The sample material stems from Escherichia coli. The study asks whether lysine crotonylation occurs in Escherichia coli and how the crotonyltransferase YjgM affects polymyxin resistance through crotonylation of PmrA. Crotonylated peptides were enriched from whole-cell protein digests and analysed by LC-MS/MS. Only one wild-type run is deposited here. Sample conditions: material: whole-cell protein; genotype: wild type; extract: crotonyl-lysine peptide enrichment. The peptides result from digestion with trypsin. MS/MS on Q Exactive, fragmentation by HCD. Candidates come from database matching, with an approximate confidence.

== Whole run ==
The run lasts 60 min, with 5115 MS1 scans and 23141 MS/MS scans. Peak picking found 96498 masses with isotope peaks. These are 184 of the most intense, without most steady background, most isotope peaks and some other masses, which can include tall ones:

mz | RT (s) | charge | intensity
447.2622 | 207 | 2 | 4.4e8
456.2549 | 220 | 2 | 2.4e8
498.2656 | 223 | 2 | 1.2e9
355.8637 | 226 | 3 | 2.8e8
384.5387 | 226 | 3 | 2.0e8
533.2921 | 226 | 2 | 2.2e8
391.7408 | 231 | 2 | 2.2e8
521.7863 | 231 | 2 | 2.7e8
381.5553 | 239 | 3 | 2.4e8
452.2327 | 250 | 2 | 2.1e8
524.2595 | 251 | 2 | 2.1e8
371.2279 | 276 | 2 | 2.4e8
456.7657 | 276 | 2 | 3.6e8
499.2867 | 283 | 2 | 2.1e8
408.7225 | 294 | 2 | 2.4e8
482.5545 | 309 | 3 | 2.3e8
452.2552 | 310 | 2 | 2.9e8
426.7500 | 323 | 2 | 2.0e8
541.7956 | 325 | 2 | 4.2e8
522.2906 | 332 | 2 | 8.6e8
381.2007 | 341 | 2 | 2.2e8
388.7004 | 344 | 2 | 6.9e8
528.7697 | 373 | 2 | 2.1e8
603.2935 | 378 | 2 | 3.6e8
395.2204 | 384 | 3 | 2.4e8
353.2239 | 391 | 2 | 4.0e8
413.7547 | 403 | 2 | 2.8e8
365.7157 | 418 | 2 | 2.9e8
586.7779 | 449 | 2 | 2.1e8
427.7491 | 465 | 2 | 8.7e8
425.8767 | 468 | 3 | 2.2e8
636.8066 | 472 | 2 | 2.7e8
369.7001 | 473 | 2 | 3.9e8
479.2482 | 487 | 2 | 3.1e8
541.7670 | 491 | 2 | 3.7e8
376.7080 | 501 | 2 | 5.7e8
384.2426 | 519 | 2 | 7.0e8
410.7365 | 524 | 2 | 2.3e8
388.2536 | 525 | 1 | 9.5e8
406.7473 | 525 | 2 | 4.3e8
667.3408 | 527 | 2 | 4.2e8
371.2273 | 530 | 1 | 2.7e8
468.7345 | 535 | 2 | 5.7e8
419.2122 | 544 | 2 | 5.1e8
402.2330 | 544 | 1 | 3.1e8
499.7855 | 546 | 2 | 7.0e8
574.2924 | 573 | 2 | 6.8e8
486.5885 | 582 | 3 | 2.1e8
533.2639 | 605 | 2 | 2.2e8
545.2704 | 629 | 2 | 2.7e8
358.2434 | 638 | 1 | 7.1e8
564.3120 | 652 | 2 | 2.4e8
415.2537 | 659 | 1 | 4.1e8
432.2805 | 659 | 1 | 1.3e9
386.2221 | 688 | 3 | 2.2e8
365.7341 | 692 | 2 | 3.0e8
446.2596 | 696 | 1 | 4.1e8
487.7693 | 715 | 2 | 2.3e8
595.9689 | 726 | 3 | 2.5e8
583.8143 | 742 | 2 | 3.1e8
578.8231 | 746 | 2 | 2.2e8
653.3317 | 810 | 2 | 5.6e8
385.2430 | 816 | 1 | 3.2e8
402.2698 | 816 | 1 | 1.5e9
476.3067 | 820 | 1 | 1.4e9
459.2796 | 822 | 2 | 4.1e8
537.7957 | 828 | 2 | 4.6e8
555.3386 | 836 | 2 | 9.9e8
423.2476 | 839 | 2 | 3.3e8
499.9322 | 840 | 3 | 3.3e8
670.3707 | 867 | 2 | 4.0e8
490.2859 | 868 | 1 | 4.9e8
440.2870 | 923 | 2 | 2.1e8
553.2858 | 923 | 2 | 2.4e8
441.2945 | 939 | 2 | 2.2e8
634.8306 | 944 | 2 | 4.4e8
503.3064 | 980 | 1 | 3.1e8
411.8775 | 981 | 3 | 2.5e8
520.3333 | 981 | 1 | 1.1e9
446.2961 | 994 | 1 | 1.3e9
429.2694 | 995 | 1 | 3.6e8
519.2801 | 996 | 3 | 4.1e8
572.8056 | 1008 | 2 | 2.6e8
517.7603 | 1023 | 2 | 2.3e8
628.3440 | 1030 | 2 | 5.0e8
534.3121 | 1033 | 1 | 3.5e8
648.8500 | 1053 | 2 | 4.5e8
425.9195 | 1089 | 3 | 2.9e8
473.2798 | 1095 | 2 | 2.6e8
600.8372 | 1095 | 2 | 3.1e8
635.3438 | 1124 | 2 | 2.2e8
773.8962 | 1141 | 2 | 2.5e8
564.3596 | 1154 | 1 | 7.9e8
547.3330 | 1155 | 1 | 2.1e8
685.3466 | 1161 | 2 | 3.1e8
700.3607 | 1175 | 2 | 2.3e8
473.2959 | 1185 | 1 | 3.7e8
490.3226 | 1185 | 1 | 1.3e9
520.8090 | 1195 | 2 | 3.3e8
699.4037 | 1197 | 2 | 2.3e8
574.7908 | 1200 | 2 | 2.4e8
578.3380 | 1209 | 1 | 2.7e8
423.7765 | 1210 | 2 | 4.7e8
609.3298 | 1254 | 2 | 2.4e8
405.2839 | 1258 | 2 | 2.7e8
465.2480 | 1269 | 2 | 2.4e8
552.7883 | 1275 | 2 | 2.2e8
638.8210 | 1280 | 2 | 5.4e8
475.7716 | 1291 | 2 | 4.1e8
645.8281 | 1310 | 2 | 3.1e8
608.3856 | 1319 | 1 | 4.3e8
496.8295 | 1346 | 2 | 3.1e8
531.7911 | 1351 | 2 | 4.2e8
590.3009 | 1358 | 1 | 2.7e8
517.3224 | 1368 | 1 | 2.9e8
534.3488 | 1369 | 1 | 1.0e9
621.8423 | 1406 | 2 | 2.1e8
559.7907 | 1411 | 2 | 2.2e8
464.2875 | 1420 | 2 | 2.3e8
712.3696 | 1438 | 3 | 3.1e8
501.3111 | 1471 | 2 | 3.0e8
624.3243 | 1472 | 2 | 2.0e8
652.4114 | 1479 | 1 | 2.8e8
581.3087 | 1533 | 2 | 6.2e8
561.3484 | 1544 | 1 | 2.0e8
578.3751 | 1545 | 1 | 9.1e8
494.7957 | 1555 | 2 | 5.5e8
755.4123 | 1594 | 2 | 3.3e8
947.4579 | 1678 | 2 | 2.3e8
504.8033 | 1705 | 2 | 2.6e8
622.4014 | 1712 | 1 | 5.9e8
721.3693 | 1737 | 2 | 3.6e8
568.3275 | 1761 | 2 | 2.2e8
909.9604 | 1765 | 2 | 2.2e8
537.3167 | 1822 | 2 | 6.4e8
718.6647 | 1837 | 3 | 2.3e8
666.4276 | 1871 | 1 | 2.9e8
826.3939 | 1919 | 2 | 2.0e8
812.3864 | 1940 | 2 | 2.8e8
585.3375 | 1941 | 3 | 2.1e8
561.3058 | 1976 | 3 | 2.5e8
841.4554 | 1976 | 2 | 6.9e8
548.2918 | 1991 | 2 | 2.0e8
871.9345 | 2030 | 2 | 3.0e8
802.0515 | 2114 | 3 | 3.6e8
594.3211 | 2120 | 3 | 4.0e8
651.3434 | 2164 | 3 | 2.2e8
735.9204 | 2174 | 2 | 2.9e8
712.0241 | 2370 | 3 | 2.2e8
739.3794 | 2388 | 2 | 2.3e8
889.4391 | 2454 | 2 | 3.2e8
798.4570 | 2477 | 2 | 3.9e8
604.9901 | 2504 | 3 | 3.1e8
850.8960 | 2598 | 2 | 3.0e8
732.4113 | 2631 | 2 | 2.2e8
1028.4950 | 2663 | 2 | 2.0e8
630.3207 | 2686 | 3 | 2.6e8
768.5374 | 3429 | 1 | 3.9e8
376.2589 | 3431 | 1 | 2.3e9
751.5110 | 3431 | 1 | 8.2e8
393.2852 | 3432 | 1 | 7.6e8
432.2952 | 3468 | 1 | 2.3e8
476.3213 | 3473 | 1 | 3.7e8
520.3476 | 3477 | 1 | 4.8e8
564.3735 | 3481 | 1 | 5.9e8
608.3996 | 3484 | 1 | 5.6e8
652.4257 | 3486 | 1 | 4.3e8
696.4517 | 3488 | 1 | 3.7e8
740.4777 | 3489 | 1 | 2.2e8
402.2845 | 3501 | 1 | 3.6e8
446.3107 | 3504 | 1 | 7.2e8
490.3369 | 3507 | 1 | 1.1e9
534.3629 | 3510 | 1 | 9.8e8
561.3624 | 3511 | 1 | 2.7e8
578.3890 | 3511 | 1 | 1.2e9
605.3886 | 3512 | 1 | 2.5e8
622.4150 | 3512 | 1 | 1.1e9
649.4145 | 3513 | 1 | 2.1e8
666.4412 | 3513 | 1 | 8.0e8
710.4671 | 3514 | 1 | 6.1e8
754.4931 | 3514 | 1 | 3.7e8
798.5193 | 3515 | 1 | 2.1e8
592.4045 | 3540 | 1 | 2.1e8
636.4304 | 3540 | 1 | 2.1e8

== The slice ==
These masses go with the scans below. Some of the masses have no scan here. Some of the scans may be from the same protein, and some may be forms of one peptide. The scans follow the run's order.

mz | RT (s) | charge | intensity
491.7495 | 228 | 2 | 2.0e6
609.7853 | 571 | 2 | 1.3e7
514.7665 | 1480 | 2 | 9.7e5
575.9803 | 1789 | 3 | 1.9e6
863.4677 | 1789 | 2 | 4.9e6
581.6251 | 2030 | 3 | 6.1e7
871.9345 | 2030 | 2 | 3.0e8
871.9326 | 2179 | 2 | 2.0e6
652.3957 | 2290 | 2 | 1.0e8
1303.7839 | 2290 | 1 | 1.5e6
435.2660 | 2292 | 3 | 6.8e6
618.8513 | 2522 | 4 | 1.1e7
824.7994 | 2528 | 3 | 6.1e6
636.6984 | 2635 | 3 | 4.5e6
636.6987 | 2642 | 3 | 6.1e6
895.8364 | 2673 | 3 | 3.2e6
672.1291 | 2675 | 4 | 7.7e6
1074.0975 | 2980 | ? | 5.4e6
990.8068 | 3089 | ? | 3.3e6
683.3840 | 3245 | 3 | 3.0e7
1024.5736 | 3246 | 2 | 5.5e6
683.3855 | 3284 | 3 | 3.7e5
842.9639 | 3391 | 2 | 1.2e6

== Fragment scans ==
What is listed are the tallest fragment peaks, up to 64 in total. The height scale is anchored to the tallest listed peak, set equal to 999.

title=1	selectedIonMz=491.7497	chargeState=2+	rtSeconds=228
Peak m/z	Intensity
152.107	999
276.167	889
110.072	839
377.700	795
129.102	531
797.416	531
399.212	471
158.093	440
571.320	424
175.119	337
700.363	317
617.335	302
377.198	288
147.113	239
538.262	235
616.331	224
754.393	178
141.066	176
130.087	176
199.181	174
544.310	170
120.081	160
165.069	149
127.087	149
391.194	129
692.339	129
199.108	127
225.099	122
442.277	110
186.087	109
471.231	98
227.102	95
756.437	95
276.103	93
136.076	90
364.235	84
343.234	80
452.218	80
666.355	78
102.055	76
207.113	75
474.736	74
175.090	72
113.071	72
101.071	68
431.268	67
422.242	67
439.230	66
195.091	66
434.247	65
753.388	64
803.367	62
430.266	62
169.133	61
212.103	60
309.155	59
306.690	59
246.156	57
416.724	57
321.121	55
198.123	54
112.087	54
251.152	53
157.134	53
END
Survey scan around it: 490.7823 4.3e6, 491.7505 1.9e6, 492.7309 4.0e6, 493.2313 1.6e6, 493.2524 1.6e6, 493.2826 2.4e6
Marked peaks:
175.119  y1
246.156  y2
442.277  y3
571.320  y4
700.363  y5
797.416  y6
399.212  y6++
186.087  b2
158.093  a2
102.055  imm. E
112.087  imm. R-NH3
Candidate: NAPEEK[+68.0262]AR, 90%

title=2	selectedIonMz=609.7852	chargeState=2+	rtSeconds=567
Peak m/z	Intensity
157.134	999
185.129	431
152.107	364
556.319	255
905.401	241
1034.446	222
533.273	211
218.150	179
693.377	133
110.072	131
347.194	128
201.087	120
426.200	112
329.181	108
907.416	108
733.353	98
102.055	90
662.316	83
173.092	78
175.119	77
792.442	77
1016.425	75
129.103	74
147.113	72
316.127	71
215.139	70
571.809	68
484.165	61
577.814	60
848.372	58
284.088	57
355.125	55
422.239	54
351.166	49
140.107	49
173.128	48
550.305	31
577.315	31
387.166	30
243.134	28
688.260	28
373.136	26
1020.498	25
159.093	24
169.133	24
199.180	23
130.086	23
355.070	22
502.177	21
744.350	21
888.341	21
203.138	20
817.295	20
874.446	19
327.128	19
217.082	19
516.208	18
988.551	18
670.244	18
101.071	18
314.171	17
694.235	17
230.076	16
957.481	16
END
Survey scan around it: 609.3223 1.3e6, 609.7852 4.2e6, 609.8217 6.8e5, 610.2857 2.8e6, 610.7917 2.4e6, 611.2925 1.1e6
Marked peaks:
147.113  y1
218.150  y2
347.194  y3
533.273  y4
662.316  y5
733.353  y6
848.372  y7
905.401  y8
1034.446  y9
185.129  b2
314.171  b3
129.103  y1-H2O
130.086  y1-NH3
329.181  y3-H2O
1016.425  y9-H2O
157.134  a2
173.092  int(AE-CO)
201.087  int(AE)
215.139  int(LE-CO)
243.134  int(LE)
316.127  int(EW)
373.136  int(EGDA)
387.166  int(AEW)
516.208  int(AEWE)
102.055  imm. E
159.093  imm. W
Candidate: ALEGDAEWEAK, 99%

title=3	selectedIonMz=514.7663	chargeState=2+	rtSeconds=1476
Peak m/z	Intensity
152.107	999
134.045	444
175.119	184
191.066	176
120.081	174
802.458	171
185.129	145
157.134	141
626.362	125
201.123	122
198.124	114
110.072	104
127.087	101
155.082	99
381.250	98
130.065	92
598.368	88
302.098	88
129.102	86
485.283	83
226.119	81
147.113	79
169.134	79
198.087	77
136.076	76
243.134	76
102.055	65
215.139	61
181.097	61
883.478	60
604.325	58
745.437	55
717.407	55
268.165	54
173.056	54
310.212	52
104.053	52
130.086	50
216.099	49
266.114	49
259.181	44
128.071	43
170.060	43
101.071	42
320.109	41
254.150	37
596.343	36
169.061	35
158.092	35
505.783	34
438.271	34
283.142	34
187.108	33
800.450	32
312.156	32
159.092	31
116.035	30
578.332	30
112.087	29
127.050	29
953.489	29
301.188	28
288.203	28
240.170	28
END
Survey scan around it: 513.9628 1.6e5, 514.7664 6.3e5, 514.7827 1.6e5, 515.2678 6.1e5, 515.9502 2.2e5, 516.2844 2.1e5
Marked peaks:
134.045  y1
191.066  y2
320.109  y3
216.099  b3
596.343  b6
116.035  y1-H2O
173.056  y2-H2O
302.098  y3-H2O
953.489  y9-H2O
127.050  b2-H2O
198.087  b3-H2O
254.150  b5-H2O++
578.332  b6-H2O
102.055  imm. E
Candidate: GSALK[+68.0262]ALEGD, 90%

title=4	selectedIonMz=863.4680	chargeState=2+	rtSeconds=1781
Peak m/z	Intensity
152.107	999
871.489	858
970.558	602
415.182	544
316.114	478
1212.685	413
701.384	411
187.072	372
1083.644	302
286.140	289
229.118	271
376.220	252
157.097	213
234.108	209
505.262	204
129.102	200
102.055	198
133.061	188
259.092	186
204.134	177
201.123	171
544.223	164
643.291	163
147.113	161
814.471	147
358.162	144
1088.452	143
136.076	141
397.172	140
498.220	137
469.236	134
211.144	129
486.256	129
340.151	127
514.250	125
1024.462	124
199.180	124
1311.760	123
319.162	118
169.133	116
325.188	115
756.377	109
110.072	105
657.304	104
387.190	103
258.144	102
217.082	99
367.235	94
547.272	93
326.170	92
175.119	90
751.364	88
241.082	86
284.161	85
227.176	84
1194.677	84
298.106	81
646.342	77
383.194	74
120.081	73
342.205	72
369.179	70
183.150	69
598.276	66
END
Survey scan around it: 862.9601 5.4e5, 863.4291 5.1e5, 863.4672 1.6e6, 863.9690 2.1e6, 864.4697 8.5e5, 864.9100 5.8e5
Marked peaks:
147.113  y1
376.220  y3
505.262  y4
701.384  y5
814.471  y6
871.489  y7
970.558  y8
1083.644  y9
1212.685  y10
1311.760  y11
157.097  b2
286.140  b3
415.182  b4
514.250  b5
643.291  b6
756.377  b7
1194.677  y10-H2O
397.172  b4-H2O
129.102  a2
258.144  a3
387.190  a4
486.256  a5
187.072  int(GE)
201.123  int(EV-CO)
229.118  int(EV)
241.082  int(EE-H2O)
259.092  int(EE)
298.106  int(GEE-H2O)
316.114  int(GEE)
326.170  int(K[+68.0262]E)
340.151  int(EEV-H2O)
342.205  int(VEI)
358.162  int(EEV)
367.235  int(GIK[+68.0262])
102.055  imm. E
Candidate: VGEEVEIVGIK[+68.0262]ETQK, 99%

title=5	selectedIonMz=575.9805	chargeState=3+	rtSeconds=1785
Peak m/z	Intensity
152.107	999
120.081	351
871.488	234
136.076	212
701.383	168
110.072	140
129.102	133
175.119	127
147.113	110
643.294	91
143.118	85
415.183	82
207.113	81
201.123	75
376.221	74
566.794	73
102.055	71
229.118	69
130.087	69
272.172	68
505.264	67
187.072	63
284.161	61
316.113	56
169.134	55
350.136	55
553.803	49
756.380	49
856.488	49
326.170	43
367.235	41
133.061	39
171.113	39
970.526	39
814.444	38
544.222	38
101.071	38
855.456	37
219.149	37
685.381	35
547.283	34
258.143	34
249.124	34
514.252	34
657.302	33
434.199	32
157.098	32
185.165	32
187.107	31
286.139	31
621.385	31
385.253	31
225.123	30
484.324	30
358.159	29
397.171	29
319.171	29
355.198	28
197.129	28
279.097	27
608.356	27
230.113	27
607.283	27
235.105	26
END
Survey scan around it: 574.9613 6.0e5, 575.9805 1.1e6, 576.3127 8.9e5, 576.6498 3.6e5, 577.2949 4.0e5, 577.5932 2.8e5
The same neutral mass as scan 4, in a different charge state and at about the same time. Recurring here: scan 4's b5, b6, b7, y1, y3, y4, y5 and y7.
Marked peaks:
147.113  y1
376.221  y3
505.264  y4
701.383  y5
871.488  y7
157.098  b2
286.139  b3
415.183  b4
514.252  b5
643.294  b6
756.380  b7
130.087  y1-NH3
397.171  b4-H2O
129.102  a2
258.143  a3
316.113  int(GEE)
358.159  int(EEV)
367.235  int(GIK[+68.0262])
101.071  imm. Q
102.055  imm. E
Candidate: VGEEVEIVGIK[+68.0262]ETQK, 99%

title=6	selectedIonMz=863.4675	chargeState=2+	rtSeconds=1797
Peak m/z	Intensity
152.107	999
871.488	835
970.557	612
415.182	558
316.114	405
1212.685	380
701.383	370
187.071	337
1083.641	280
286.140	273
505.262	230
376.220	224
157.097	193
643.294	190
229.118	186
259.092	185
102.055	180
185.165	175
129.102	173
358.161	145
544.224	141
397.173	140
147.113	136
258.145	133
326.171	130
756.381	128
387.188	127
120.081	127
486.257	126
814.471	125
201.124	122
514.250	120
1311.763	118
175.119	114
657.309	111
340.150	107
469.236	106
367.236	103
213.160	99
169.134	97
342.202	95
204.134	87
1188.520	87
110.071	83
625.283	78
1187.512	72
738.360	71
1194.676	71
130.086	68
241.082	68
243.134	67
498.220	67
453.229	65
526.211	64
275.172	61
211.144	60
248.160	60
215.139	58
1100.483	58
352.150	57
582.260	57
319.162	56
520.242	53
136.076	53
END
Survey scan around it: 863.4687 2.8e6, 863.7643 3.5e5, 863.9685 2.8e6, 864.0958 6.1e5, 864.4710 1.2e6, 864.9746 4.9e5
The same neutral mass as scan 5, at another charge and at about the same time. Recurring here: scan 5's b5, b6, b7, y1, y3, y4, y5 and y7.
Marked peaks:
147.113  y1
275.172  y2
376.220  y3
505.262  y4
701.383  y5
814.471  y6
871.488  y7
970.557  y8
1083.641  y9
1212.685  y10
1311.763  y11
157.097  b2
286.140  b3
415.182  b4
514.250  b5
643.294  b6
756.381  b7
130.086  y1-NH3
1194.676  y10-H2O
397.173  b4-H2O
625.283  b6-H2O
738.360  b7-H2O
129.102  a2
258.145  a3
387.188  a4
486.257  a5
185.165  int(IV-CO)
187.071  int(GE)
201.124  int(EV-CO)
213.160  int(IV)
215.139  int(EI-CO)
229.118  int(EV)
241.082  int(EE-H2O)
243.134  int(EI)
259.092  int(EE)
316.114  int(GEE)
326.171  int(K[+68.0262]E)
340.150  int(EEV-H2O)
342.202  int(VEI)
358.161  int(EEV)
367.236  int(GIK[+68.0262])
102.055  imm. E
Candidate: VGEEVEIVGIK[+68.0262]ETQK, 99%

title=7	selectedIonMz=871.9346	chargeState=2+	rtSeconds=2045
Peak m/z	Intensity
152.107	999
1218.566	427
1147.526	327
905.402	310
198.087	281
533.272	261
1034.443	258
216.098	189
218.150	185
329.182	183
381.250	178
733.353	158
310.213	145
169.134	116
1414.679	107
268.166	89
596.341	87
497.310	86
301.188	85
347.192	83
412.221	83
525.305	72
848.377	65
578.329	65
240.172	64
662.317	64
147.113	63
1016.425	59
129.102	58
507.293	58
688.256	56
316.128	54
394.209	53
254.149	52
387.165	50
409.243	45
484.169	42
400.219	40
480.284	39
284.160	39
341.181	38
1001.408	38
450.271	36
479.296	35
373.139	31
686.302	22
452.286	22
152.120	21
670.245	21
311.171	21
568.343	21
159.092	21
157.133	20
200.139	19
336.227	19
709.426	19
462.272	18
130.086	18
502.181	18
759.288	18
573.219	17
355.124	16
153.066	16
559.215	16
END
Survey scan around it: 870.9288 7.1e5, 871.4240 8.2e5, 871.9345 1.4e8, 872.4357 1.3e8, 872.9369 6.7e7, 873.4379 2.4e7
Compared with scan 3, the neutral mass is about 714.34 Da heavier. Recurring here: that scan's b3 and b6. Shifted by that mass: that scan's y1 to 848.377 (y7 here), y2 to 905.402 (y8 here), y3 to 1034.443 (y9 here).
Marked peaks:
147.113  y1
218.150  y2
347.192  y3
533.272  y4
662.317  y5
733.353  y6
848.377  y7
905.402  y8
1034.443  y9
1147.526  y10
1218.566  y11
1414.679  y12
216.098  b3
329.182  b4
525.305  b5
596.341  b6
709.426  b7
129.102  y1-H2O
130.086  y1-NH3
200.139  y2-H2O
1016.425  y9-H2O
198.087  b3-H2O
311.171  b4-H2O
507.293  b5-H2O
578.329  b6-H2O
301.188  a4
497.310  a5
568.343  a6
240.172  int(K[+68.0262]A-CO)
268.166  int(K[+68.0262]A)
310.213  int(LK[+68.0262])
316.128  int(EW)
373.139  int(EGDA)
381.250  int(ALK[+68.0262])
387.165  int(AEW)
452.286  int(ALK[+68.0262]A)
159.092  imm. W
Candidate: GSALK[+68.0262]ALEGDAEWEAK, 99%

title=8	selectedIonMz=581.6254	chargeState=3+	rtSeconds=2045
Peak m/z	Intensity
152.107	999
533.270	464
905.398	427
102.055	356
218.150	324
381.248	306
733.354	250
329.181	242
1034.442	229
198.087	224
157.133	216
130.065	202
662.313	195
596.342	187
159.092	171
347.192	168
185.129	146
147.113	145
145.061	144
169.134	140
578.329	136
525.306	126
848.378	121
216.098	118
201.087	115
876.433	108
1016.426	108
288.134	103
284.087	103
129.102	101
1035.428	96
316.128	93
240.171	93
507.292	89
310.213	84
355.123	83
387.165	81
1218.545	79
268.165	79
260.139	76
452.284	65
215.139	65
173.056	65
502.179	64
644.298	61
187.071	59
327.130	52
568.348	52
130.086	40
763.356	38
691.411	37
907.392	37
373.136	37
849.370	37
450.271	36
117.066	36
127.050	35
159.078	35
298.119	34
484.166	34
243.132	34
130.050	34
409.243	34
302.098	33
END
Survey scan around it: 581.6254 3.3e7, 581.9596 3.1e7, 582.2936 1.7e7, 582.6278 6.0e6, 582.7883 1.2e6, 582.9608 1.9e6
The same neutral mass as scan 7, at another charge and at about the same time. Recurring here: that scan's y2, y3, y4, y5, y6, y7, y8 and y9.
Marked peaks:
147.113  y1
218.150  y2
347.192  y3
533.270  y4
662.313  y5
733.354  y6
848.378  y7
905.398  y8
1034.442  y9
145.061  b2
216.098  b3
329.181  b4
525.306  b5
596.342  b6
763.356  b14++
129.102  y1-H2O
130.086  y1-NH3
644.298  y5-H2O
1016.426  y9-H2O
127.050  b2-H2O
198.087  b3-H2O
507.292  b5-H2O
578.329  b6-H2O
691.411  b7-H2O
117.066  a2
568.348  a6
157.133  int(AL-CO)
173.056  int(GD)
185.129  int(AL)
187.071  int(EG)
201.087  int(AE)
215.139  int(LE-CO)
240.171  int(K[+68.0262]A-CO)
243.132  int(LE)
268.165  int(K[+68.0262]A)
284.087  int(EGD-H2O)
288.134  int(EW-CO)
298.119  int(EW-H2O)
302.098  int(EGD)
310.213  int(LK[+68.0262])
316.128  int(EW)
373.136  int(EGDA)
381.248  int(ALK[+68.0262])
387.165  int(AEW)
452.284  int(ALK[+68.0262]A)
102.055  imm. E
159.092  imm. W
Candidate: GSALK[+68.0262]ALEGDAEWEAK, 99%

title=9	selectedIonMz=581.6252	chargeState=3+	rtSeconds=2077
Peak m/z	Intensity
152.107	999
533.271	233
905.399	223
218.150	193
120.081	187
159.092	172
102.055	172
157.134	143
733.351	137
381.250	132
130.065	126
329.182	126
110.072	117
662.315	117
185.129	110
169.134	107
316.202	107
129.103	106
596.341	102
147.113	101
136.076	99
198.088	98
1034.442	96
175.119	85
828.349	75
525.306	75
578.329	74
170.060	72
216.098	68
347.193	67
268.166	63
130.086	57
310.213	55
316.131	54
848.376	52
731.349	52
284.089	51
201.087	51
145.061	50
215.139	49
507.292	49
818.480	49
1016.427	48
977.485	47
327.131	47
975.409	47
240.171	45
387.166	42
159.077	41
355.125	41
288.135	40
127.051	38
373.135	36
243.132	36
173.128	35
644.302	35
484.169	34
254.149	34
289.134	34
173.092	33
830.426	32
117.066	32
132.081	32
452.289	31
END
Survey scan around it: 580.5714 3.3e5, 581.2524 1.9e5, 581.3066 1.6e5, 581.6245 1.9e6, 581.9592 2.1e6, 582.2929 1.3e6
The same precursor as scan 8. Shared peaks include that scan's y2, y3, y4, y5, y6, y7, y8 and y9.
Marked peaks:
147.113  y1
218.150  y2
347.193  y3
533.271  y4
662.315  y5
733.351  y6
848.376  y7
905.399  y8
1034.442  y9
145.061  b2
216.098  b3
329.182  b4
525.306  b5
596.341  b6
129.103  y1-H2O
130.086  y1-NH3
644.302  y5-H2O
1016.427  y9-H2O
127.051  b2-H2O
198.088  b3-H2O
507.292  b5-H2O
254.149  b5-H2O++
578.329  b6-H2O
117.066  a2
373.135  int(EGDA)
381.250  int(ALK[+68.0262])
387.166  int(AEW)
452.289  int(ALK[+68.0262]A)
102.055  imm. E
159.092  imm. W
Candidate: GSALK[+68.0262]ALEGDAEWEAK, 99%

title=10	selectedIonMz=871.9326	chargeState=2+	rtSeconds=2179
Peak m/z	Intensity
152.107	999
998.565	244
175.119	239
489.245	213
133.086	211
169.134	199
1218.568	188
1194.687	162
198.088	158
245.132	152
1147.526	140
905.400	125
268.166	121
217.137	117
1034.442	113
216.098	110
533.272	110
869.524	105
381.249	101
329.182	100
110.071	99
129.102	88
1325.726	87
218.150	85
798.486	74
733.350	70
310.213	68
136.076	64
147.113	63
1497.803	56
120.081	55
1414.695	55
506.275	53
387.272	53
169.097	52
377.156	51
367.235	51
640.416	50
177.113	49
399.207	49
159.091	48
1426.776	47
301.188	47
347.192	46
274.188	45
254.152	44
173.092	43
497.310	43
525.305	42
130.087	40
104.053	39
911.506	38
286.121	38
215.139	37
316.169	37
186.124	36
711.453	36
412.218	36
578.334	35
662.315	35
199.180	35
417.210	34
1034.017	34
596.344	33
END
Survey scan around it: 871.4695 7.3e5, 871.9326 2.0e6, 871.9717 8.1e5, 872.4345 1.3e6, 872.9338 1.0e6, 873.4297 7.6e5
Same neutral mass as scan 9, at another charge, but 2 min later. Shared peaks include that scan's y1, y2, y3, y4, y5, y6, y8 and y9.
Marked peaks:
147.113  y1
218.150  y2
347.192  y3
533.272  y4
662.315  y5
733.350  y6
905.400  y8
1034.442  y9
1147.526  y10
1218.568  y11
1414.695  y12
216.098  b3
329.182  b4
525.305  b5
596.344  b6
129.102  y1-H2O
130.087  y1-NH3
198.088  b3-H2O
578.334  b6-H2O
301.188  a4
497.310  a5
381.249  int(ALK[+68.0262])
159.091  imm. W
Candidate: GSALK[+68.0262]ALEGDAEWEAK, 99%

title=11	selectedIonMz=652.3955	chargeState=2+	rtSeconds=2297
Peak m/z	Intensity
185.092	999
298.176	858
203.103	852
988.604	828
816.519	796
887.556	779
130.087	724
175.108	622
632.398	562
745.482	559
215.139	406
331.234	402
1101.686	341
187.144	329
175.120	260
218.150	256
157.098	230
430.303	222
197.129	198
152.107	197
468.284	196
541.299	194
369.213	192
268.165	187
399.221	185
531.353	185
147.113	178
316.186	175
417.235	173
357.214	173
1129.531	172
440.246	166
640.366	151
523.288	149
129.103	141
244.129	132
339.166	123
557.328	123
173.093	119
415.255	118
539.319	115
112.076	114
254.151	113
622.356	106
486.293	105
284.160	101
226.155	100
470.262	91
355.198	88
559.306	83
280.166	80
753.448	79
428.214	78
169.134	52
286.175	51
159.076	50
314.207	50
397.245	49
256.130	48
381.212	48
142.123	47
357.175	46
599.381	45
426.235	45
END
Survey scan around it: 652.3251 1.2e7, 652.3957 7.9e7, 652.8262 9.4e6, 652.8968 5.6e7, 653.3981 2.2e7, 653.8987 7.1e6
Marked peaks:
147.113  y1
218.150  y2
331.234  y3
430.303  y4
531.353  y5
632.398  y6
745.482  y7
816.519  y8
887.556  y9
988.604  y10
1101.686  y11
203.103  b2
316.186  b3
417.235  b4
559.306  b6
129.103  y1-H2O
130.087  y1-NH3
314.207  y3-NH3
486.293  y10-NH3++
185.092  b2-H2O
298.176  b3-H2O
399.221  b4-H2O
470.262  b5-H2O
541.299  b6-H2O
175.108  a2
173.093  int(TA)
187.144  int(TL-CO)
197.129  int(TL-H2O)
215.139  int(TL)
244.129  int(TAA)
268.165  int(LTA-H2O)
286.175  int(LTA)
357.214  int(LTAA)
415.255  int(ITTV)
Candidate: TTLTAAITTVLAK, 99%

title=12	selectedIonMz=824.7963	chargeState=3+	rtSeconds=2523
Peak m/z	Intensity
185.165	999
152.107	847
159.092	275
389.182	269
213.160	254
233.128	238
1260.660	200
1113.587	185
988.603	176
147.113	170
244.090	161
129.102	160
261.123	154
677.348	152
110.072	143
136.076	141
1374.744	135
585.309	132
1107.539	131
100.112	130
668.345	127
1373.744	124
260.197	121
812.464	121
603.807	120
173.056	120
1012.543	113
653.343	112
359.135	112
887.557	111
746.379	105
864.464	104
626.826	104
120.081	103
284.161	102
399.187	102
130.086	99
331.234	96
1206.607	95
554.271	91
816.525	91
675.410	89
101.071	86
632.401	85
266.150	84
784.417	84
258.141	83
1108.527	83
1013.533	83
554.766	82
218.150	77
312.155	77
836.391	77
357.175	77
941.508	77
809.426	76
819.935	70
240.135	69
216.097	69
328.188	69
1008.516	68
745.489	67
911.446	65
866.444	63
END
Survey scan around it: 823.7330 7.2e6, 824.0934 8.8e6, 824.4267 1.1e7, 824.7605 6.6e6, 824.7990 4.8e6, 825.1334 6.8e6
Marked peaks:
147.113  y1
218.150  y2
331.234  y3
632.401  y6
745.489  y7
816.525  y8
887.557  y9
988.603  y10
258.141  b3
585.309  b11++
864.464  b17++
130.086  y1-NH3
240.135  b3-H2O
626.826  b12-H2O++
677.348  b13-H2O++
784.417  b15-H2O++
819.935  b16-H2O++
1013.533  b20-NH3++
129.102  a2
110.072  imm. H
Candidate: VGTIGHVDHGK[+68.0262]TTLTAAITTVLAK, 40% / anything else, 60%

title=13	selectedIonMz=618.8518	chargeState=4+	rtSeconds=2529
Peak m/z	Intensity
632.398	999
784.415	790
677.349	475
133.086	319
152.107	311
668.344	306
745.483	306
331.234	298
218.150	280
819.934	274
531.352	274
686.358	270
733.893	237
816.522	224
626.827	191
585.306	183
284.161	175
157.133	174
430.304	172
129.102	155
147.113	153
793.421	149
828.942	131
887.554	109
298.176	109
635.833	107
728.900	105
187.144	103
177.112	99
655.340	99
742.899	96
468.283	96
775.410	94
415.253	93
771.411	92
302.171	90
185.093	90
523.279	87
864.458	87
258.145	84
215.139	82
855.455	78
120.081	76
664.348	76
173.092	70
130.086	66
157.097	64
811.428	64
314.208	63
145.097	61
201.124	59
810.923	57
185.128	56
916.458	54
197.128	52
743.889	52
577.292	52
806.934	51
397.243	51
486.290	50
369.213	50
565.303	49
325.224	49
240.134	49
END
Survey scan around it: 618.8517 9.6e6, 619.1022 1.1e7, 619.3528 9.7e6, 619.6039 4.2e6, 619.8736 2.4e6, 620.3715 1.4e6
Relative to scan 11, this peptide measures about 1168.60 Da heavier. Recurring here: that scan's y2, y3, y4, y5, y6, y7, y8 and y9.
Marked peaks:
147.113  y1
218.150  y2
331.234  y3
430.304  y4
531.352  y5
632.398  y6
745.483  y7
816.522  y8
887.554  y9
157.097  b2
258.145  b3
565.303  b6
916.458  b9
585.306  b11++
635.833  b12++
686.358  b13++
742.899  b14++
793.421  b15++
828.942  b16++
864.458  b17++
130.086  y1-NH3
201.124  y2-NH3
314.208  y3-NH3
486.290  y10-NH3++
240.134  b3-H2O
626.827  b12-H2O++
677.349  b13-H2O++
733.893  b14-H2O++
784.415  b15-H2O++
819.934  b16-H2O++
855.455  b17-H2O++
129.102  a2
145.097  int(TA-CO)
157.133  int(AI-CO)
173.092  int(TA)
185.128  int(AI)
187.144  int(TI-CO)
197.128  int(TI-H2O)
215.139  int(TI)
284.161  int(TTV-H2O)
298.176  int(K[+68.0262]T)
302.171  int(TTV)
415.253  int(ITTV)
Candidate: VGTIGHVDHGK[+68.0262]TTLTAAITTVLAK, 90%

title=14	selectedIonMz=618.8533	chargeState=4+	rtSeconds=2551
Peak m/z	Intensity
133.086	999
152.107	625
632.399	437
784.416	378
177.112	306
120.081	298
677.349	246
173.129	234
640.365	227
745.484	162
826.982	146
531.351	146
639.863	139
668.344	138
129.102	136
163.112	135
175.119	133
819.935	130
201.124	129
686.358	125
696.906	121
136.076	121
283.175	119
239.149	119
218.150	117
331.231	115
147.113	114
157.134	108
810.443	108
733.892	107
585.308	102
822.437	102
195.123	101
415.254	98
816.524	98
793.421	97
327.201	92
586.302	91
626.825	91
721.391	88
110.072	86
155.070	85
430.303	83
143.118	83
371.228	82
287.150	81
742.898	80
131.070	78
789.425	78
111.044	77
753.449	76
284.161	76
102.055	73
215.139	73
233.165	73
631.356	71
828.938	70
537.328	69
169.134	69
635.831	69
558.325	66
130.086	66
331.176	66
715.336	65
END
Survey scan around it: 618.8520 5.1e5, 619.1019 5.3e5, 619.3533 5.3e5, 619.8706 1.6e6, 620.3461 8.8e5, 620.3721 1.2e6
Same precursor as scan 13 and at about the same time. Shared peaks include that scan's y1, y2, y3, y4, y5, y6, y7 and y8.
Marked peaks:
147.113  y1
218.150  y2
331.231  y3
430.303  y4
531.351  y5
632.399  y6
745.484  y7
816.524  y8
371.228  b4
585.308  b11++
635.831  b12++
686.358  b13++
742.898  b14++
793.421  b15++
828.938  b16++
130.086  y1-NH3
201.124  y2-NH3
626.825  b12-H2O++
677.349  b13-H2O++
733.892  b14-H2O++
784.416  b15-H2O++
819.935  b16-H2O++
129.102  a2
415.254  int(ITTV)
110.072  imm. H
Candidate: VGTIGHVDHGK[+68.0262]TTLTAAITTVLAK, 90%

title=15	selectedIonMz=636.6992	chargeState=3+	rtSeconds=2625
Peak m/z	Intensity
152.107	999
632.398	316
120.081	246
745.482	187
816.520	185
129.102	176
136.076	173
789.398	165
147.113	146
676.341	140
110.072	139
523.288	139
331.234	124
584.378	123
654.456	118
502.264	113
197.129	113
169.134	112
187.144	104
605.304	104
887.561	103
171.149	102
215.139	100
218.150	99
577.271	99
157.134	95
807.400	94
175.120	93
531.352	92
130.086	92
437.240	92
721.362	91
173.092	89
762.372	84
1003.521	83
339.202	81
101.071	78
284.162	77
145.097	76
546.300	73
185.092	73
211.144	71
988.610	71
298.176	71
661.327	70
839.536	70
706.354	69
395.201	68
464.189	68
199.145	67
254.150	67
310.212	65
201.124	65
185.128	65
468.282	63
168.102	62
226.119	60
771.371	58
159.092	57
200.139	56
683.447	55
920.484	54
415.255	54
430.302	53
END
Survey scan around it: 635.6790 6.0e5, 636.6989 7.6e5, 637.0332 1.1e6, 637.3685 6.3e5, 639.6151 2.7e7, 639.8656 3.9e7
Against scan 13, the neutral mass is about 564.30 Da lighter. Recurring here: that scan's y2, y3, y4, y5, y6, y7, y8 and y9.
Marked peaks:
147.113  y1
218.150  y2
331.234  y3
430.302  y4
531.352  y5
632.398  y6
745.482  y7
816.520  y8
887.561  y9
988.610  y10
605.304  b5
706.354  b6
807.400  b7
920.484  b8
129.102  y1-H2O
130.086  y1-NH3
200.139  y2-H2O
201.124  y2-NH3
395.201  b7-H2O++
1003.521  b9-H2O
502.264  b9-H2O++
415.255  int(ITTV)
110.072  imm. H
Candidate: VDHGK[+68.0262]TTLTAAITTVLAK, 90%

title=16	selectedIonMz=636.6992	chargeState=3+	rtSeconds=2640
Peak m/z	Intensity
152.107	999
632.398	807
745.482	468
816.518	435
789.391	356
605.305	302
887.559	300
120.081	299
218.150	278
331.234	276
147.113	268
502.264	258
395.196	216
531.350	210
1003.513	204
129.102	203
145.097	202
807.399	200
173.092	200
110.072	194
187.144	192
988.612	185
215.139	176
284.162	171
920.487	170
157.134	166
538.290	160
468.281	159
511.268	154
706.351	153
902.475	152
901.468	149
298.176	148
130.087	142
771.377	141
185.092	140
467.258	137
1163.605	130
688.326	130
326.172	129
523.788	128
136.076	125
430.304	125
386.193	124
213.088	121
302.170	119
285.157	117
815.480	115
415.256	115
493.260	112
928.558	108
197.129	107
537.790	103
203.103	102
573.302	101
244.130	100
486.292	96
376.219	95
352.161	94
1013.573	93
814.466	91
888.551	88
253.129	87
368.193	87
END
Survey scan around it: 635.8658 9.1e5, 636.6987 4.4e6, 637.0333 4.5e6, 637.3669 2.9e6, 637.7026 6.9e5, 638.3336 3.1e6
The same precursor as scan 15 and at about the same time. Recurring here: that scan's y3, y4, y5, y6, y7, y8, y9 and y10.
Marked peaks:
147.113  y1
218.150  y2
331.234  y3
430.304  y4
531.350  y5
632.398  y6
745.482  y7
816.518  y8
887.559  y9
988.612  y10
352.161  b3
605.305  b5
706.351  b6
807.399  b7
920.487  b8
511.268  b9++
1163.605  b11
129.102  y1-H2O
130.087  y1-NH3
486.292  y10-NH3++
789.391  b7-H2O
395.196  b7-H2O++
902.475  b8-H2O
1003.513  b9-H2O
502.264  b9-H2O++
573.302  b11-H2O++
145.097  int(TA-CO)
173.092  int(TA)
185.092  int(TT-H2O)
187.144  int(TL-CO)
197.129  int(TL-H2O)
203.103  int(TT)
215.139  int(TL)
244.130  int(TAA)
284.162  int(TTV-H2O)
298.176  int(K[+68.0262]T)
302.170  int(TTV)
415.256  int(ITTV)
110.072  imm. H
Candidate: VDHGK[+68.0262]TTLTAAITTVLAK, 90%

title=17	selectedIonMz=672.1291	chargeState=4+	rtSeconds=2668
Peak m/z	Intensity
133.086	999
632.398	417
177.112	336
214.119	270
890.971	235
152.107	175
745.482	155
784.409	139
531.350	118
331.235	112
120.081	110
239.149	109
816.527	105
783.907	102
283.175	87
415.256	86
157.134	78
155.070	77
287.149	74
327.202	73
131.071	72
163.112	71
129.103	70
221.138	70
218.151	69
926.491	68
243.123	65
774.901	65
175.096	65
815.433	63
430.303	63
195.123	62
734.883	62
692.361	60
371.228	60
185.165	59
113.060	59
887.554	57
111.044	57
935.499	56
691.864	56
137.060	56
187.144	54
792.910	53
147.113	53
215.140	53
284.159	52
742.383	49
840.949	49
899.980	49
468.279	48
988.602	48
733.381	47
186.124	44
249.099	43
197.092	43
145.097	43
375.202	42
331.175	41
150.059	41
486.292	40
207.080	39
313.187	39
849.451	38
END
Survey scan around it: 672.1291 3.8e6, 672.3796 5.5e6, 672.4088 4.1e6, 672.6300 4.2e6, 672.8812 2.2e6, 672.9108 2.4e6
Compared with scan 14, this peptide measures about 213.10 Da heavier. Shared peaks include scan 14's y1, y2, y3, y4, y5, y6, y7 and y8. Shifted by that mass, divided by the ion's charge: that scan's b11++ to 691.864 (b13++ here), b12++ to 742.383 (b14++ here), b13++ to 792.910 (b15++ here), b14++ to 849.451 (b16++ here), b15++ to 899.980 (b17++ here).
Marked peaks:
147.113  y1
218.151  y2
331.235  y3
430.303  y4
531.350  y5
632.398  y6
745.482  y7
816.527  y8
887.554  y9
988.602  y10
214.119  b2
313.187  b3
691.864  b13++
742.383  b14++
792.910  b15++
849.451  b16++
899.980  b17++
935.499  b18++
129.103  y1-H2O
486.292  y10-NH3++
197.092  b2-NH3
733.381  b14-H2O++
783.907  b15-H2O++
840.949  b16-NH3++
890.971  b17-H2O++
926.491  b18-H2O++
186.124  a2
187.144  int(TI-CO)
215.140  int(TI)
371.228  int(VGTI)
415.256  int(ITTV)
692.361  b13++ isotope
784.409  b15-H2O++ isotope
Candidate: VNVGTIGHVDHGK[+68.0262]TTLTAAITTVLAK, 90%

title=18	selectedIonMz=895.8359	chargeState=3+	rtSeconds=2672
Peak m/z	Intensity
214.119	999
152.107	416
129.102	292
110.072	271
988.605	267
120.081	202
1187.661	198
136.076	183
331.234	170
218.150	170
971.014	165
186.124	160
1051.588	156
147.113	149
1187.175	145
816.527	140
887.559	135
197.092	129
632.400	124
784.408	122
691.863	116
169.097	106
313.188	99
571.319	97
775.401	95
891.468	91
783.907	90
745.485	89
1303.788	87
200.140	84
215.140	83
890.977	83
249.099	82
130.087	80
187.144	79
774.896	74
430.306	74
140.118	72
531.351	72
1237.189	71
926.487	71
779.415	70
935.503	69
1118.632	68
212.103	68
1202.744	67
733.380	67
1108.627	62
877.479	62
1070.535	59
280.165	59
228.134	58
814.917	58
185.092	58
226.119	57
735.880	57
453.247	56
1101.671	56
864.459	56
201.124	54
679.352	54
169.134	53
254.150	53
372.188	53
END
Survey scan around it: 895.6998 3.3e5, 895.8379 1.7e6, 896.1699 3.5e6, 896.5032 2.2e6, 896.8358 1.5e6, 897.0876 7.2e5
The same neutral mass as scan 17, at another charge and at about the same time. Shared peaks include scan 17's y3, y4, y5, y6, y7, y8, y9 and y10.
Marked peaks:
147.113  y1
218.150  y2
331.234  y3
430.306  y4
531.351  y5
632.400  y6
745.485  y7
816.527  y8
887.559  y9
988.605  y10
1202.744  y12
1303.788  y13
1051.588  y20++
1187.175  y23++
214.119  b2
313.188  b3
691.863  b13++
935.503  b18++
971.014  b19++
129.102  y1-H2O
130.087  y1-NH3
200.140  y2-H2O
201.124  y2-NH3
197.092  b2-NH3
453.247  b5-H2O
733.380  b14-H2O++
783.907  b15-H2O++
890.977  b17-H2O++
891.468  b17-NH3++
926.487  b18-H2O++
186.124  a2
187.144  int(TI-CO)
215.140  int(TI)
254.150  int(GK[+68.0262])
372.188  int(NVGT)
110.072  imm. H
784.408  b15-H2O++ isotope
Candidate: VNVGTIGHVDHGK[+68.0262]TTLTAAITTVLAK, 90%

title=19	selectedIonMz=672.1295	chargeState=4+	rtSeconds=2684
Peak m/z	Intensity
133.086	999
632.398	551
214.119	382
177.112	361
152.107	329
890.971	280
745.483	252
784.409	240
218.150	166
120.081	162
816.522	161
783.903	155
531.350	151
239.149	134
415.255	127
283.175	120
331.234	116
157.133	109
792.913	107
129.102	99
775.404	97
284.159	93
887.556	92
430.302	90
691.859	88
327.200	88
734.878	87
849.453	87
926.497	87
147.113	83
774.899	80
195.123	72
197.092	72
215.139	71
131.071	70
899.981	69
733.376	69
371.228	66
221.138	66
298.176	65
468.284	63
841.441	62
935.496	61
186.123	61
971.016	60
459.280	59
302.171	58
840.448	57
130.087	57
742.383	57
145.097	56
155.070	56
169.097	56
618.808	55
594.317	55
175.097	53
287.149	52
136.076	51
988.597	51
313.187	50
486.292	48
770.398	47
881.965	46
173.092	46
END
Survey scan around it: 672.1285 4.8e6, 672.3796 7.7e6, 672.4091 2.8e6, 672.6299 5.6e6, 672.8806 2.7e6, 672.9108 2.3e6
Same precursor as scan 17 and at about the same time. The peaks in common include scan 17's y3, y4, y5, y6, y7, y8, y9 and y10.
Marked peaks:
147.113  y1
218.150  y2
331.234  y3
430.302  y4
531.350  y5
632.398  y6
745.483  y7
816.522  y8
887.556  y9
988.597  y10
214.119  b2
313.187  b3
691.859  b13++
742.383  b14++
792.913  b15++
849.453  b16++
899.981  b17++
935.496  b18++
971.016  b19++
129.102  y1-H2O
130.087  y1-NH3
486.292  y10-NH3++
197.092  b2-NH3
733.376  b14-H2O++
783.903  b15-H2O++
840.448  b16-H2O++
890.971  b17-H2O++
926.497  b18-H2O++
186.123  a2
145.097  int(TA-CO)
173.092  int(TA)
215.139  int(TI)
284.159  int(TTV-H2O)
298.176  int(K[+68.0262]T)
302.171  int(TTV)
371.228  int(VGTI)
415.255  int(ITTV)
784.409  b15-H2O++ isotope
Candidate: VNVGTIGHVDHGK[+68.0262]TTLTAAITTVLAK, 90%

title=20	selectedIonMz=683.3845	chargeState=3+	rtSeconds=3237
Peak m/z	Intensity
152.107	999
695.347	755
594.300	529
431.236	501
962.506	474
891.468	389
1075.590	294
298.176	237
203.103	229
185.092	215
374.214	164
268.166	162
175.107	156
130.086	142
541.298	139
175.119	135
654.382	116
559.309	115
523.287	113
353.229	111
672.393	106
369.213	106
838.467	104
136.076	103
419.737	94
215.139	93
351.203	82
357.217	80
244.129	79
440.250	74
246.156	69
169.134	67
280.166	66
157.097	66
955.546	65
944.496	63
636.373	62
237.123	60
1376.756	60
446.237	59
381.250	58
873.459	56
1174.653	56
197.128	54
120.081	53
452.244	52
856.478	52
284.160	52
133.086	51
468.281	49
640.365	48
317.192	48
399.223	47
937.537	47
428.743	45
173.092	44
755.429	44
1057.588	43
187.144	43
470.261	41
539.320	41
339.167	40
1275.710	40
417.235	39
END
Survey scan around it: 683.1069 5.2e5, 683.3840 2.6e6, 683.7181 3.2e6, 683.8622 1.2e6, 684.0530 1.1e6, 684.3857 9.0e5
Compared with scan 11, the neutral mass is about 744.36 Da heavier. Recurring here: that scan's b2, b4 and b6. Shifted by that mass: scan 11's y1 to 891.468 (y8 here), y2 to 962.506 (y9 here), y3 to 1075.590 (y10 here), y4 to 1174.653 (y11 here), y5 to 1275.710 (y12 here).
Marked peaks:
175.119  y1
246.156  y2
317.192  y3
374.214  y4
431.236  y5
594.300  y6
695.347  y7
891.468  y8
446.237  y8++
962.506  y9
1075.590  y10
1174.653  y11
1275.710  y12
1376.756  y13
203.103  b2
417.235  b4
559.309  b6
672.393  b7
873.459  y8-H2O
944.496  y9-H2O
1057.588  y10-H2O
185.092  b2-H2O
298.176  b3-H2O
399.223  b4-H2O
470.261  b5-H2O
541.298  b6-H2O
654.382  b7-H2O
755.429  b8-H2O
856.478  b9-H2O
955.546  b10-H2O
175.107  a2
173.092  int(TA)
187.144  int(TL-CO)
197.128  int(TL-H2O)
215.139  int(TL)
244.129  int(TAA)
268.166  int(AK[+68.0262])
351.203  int(AK[+68.0262]T-H2O)
369.213  int(AK[+68.0262]T)
381.250  int(LAK[+68.0262])
136.076  imm. Y
Candidate: TTLTAAITTVLAK[+68.0262]TYGGAAR, 99%

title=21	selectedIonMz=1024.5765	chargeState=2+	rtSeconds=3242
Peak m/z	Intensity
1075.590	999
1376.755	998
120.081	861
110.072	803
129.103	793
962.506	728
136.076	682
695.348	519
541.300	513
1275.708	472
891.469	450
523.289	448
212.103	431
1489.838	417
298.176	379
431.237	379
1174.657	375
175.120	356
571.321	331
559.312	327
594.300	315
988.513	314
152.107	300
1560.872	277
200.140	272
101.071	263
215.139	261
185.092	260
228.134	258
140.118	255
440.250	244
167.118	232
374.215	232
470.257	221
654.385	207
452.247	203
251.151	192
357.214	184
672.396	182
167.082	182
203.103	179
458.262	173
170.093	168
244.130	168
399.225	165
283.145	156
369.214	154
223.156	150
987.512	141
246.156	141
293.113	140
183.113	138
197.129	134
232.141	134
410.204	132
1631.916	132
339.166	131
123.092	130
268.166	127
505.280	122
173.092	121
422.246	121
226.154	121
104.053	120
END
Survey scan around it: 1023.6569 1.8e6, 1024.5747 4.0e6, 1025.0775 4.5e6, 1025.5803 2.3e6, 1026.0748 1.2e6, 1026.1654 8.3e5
The same neutral mass as scan 20, at another charge and at about the same time. Shared peaks include scan 20's y6, y7, y8, y9, y10, y11, y12 and y13.
Marked peaks:
175.120  y1
246.156  y2
374.215  y4
431.237  y5
594.300  y6
695.348  y7
891.469  y8
962.506  y9
1075.590  y10
1174.657  y11
1275.708  y12
1376.755  y13
1489.838  y14
1560.872  y15
1631.916  y16
203.103  b2
559.312  b6
672.396  b7
185.092  b2-H2O
298.176  b3-H2O
399.225  b4-H2O
470.257  b5-H2O
541.300  b6-H2O
654.385  b7-H2O
173.092  int(TA)
197.129  int(TL-H2O)
215.139  int(TL)
244.130  int(TAA)
268.166  int(AK[+68.0262])
357.214  int(LTAA)
369.214  int(AK[+68.0262]T)
136.076  imm. Y
Candidate: TTLTAAITTVLAK[+68.0262]TYGGAAR, 99%

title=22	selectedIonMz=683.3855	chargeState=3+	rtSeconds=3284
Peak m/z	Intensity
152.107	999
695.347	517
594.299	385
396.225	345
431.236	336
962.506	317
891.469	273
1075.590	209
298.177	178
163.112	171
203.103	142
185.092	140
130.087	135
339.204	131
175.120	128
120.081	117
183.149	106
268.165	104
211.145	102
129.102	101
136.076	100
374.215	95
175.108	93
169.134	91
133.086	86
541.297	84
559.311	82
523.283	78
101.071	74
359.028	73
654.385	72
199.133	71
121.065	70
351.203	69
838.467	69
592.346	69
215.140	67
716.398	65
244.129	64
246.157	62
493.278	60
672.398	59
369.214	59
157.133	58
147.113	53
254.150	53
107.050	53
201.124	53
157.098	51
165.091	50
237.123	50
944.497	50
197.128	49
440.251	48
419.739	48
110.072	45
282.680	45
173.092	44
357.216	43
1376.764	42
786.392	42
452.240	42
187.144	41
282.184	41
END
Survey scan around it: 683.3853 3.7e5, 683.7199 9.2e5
Same precursor as scan 20. The peaks in common include that scan's y4, y5, y6, y7, y8, y9, y10 and y13.
Marked peaks:
175.120  y1
246.157  y2
374.215  y4
431.236  y5
594.299  y6
695.347  y7
891.469  y8
962.506  y9
1075.590  y10
1376.764  y13
203.103  b2
559.311  b6
672.398  b7
944.497  y9-H2O
185.092  b2-H2O
298.177  b3-H2O
541.297  b6-H2O
654.385  b7-H2O
175.108  a2
173.092  int(TA)
187.144  int(TL-CO)
197.128  int(TL-H2O)
201.124  int(TV)
215.140  int(TL)
244.129  int(TAA)
268.165  int(AK[+68.0262])
351.203  int(AK[+68.0262]T-H2O)
357.216  int(LTAA)
369.214  int(AK[+68.0262]T)
136.076  imm. Y
Candidate: TTLTAAITTVLAK[+68.0262]TYGGAAR, 99%

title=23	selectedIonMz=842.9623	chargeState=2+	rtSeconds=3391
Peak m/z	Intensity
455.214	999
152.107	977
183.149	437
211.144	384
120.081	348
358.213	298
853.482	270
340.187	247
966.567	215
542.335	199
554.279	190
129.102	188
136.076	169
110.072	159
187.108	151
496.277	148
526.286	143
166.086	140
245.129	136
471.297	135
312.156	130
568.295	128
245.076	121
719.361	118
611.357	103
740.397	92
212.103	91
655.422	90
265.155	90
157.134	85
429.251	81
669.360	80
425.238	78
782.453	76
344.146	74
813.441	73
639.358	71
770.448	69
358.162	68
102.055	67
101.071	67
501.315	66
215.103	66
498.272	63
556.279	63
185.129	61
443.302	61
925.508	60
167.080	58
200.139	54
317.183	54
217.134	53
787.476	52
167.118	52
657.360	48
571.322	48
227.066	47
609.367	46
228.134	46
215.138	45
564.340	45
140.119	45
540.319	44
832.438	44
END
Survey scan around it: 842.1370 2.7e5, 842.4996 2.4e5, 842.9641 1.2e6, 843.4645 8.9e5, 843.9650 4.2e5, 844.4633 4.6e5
Marked peaks:
166.086  y1
265.155  y2
719.361  y6
832.438  y7
185.129  b2
496.277  b4
740.397  b6
853.482  b7
966.567  b8
167.118  b2-H2O
157.134  a2
102.055  imm. E
120.081  imm. F
Candidate: AIDK[+68.0262]PFLLPIEDVF, 90%

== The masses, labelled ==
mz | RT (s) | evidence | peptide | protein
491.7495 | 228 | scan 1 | NAPEEK[+68.0262]AR | tufA
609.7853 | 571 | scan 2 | ALEGDAEWEAK | tufA
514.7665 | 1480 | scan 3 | GSALK[+68.0262]ALEGD | tufA
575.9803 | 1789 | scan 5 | VGEEVEIVGIK[+68.0262]ETQK | tufA
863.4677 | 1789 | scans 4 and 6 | VGEEVEIVGIK[+68.0262]ETQK | tufA
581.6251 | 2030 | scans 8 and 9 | GSALK[+68.0262]ALEGDAEWEAK | tufA
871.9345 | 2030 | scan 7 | GSALK[+68.0262]ALEGDAEWEAK | tufA
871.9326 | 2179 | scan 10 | GSALK[+68.0262]ALEGDAEWEAK | tufA
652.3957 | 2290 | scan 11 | TTLTAAITTVLAK | tufA
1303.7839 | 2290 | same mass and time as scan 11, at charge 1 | TTLTAAITTVLAK | tufA
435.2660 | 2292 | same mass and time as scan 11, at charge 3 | TTLTAAITTVLAK | tufA
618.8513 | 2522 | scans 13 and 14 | VGTIGHVDHGK[+68.0262]TTLTAAITTVLAK | tufA
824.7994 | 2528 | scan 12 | VGTIGHVDHGK[+68.0262]TTLTAAITTVLAK (only a guess) | tufA, if the peptide is right
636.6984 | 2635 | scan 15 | VDHGK[+68.0262]TTLTAAITTVLAK | tufA
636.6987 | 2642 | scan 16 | VDHGK[+68.0262]TTLTAAITTVLAK | tufA
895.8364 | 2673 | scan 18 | VNVGTIGHVDHGK[+68.0262]TTLTAAITTVLAK | tufA
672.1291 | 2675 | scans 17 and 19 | VNVGTIGHVDHGK[+68.0262]TTLTAAITTVLAK | tufA
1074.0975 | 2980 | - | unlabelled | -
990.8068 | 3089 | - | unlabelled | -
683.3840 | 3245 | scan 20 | TTLTAAITTVLAK[+68.0262]TYGGAAR | tufA
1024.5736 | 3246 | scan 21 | TTLTAAITTVLAK[+68.0262]TYGGAAR | tufA
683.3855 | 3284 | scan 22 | TTLTAAITTVLAK[+68.0262]TYGGAAR | tufA
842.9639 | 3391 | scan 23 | AIDK[+68.0262]PFLLPIEDVF | tufA

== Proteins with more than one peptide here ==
- Scans 1, 2, 3, 4, 5, 6, 7, 8, 9, 10, 11, 13, 14, 15, 16, 17, 18, 19, 20, 21, 22 and 23: 11 peptides of Elongation factor Tu (tufA, P0A6N3). These scans cover residues 13-45, 52-59, 173-188, 206-219 and 239-253 of its 394 residues. Scan 12 may belong here too.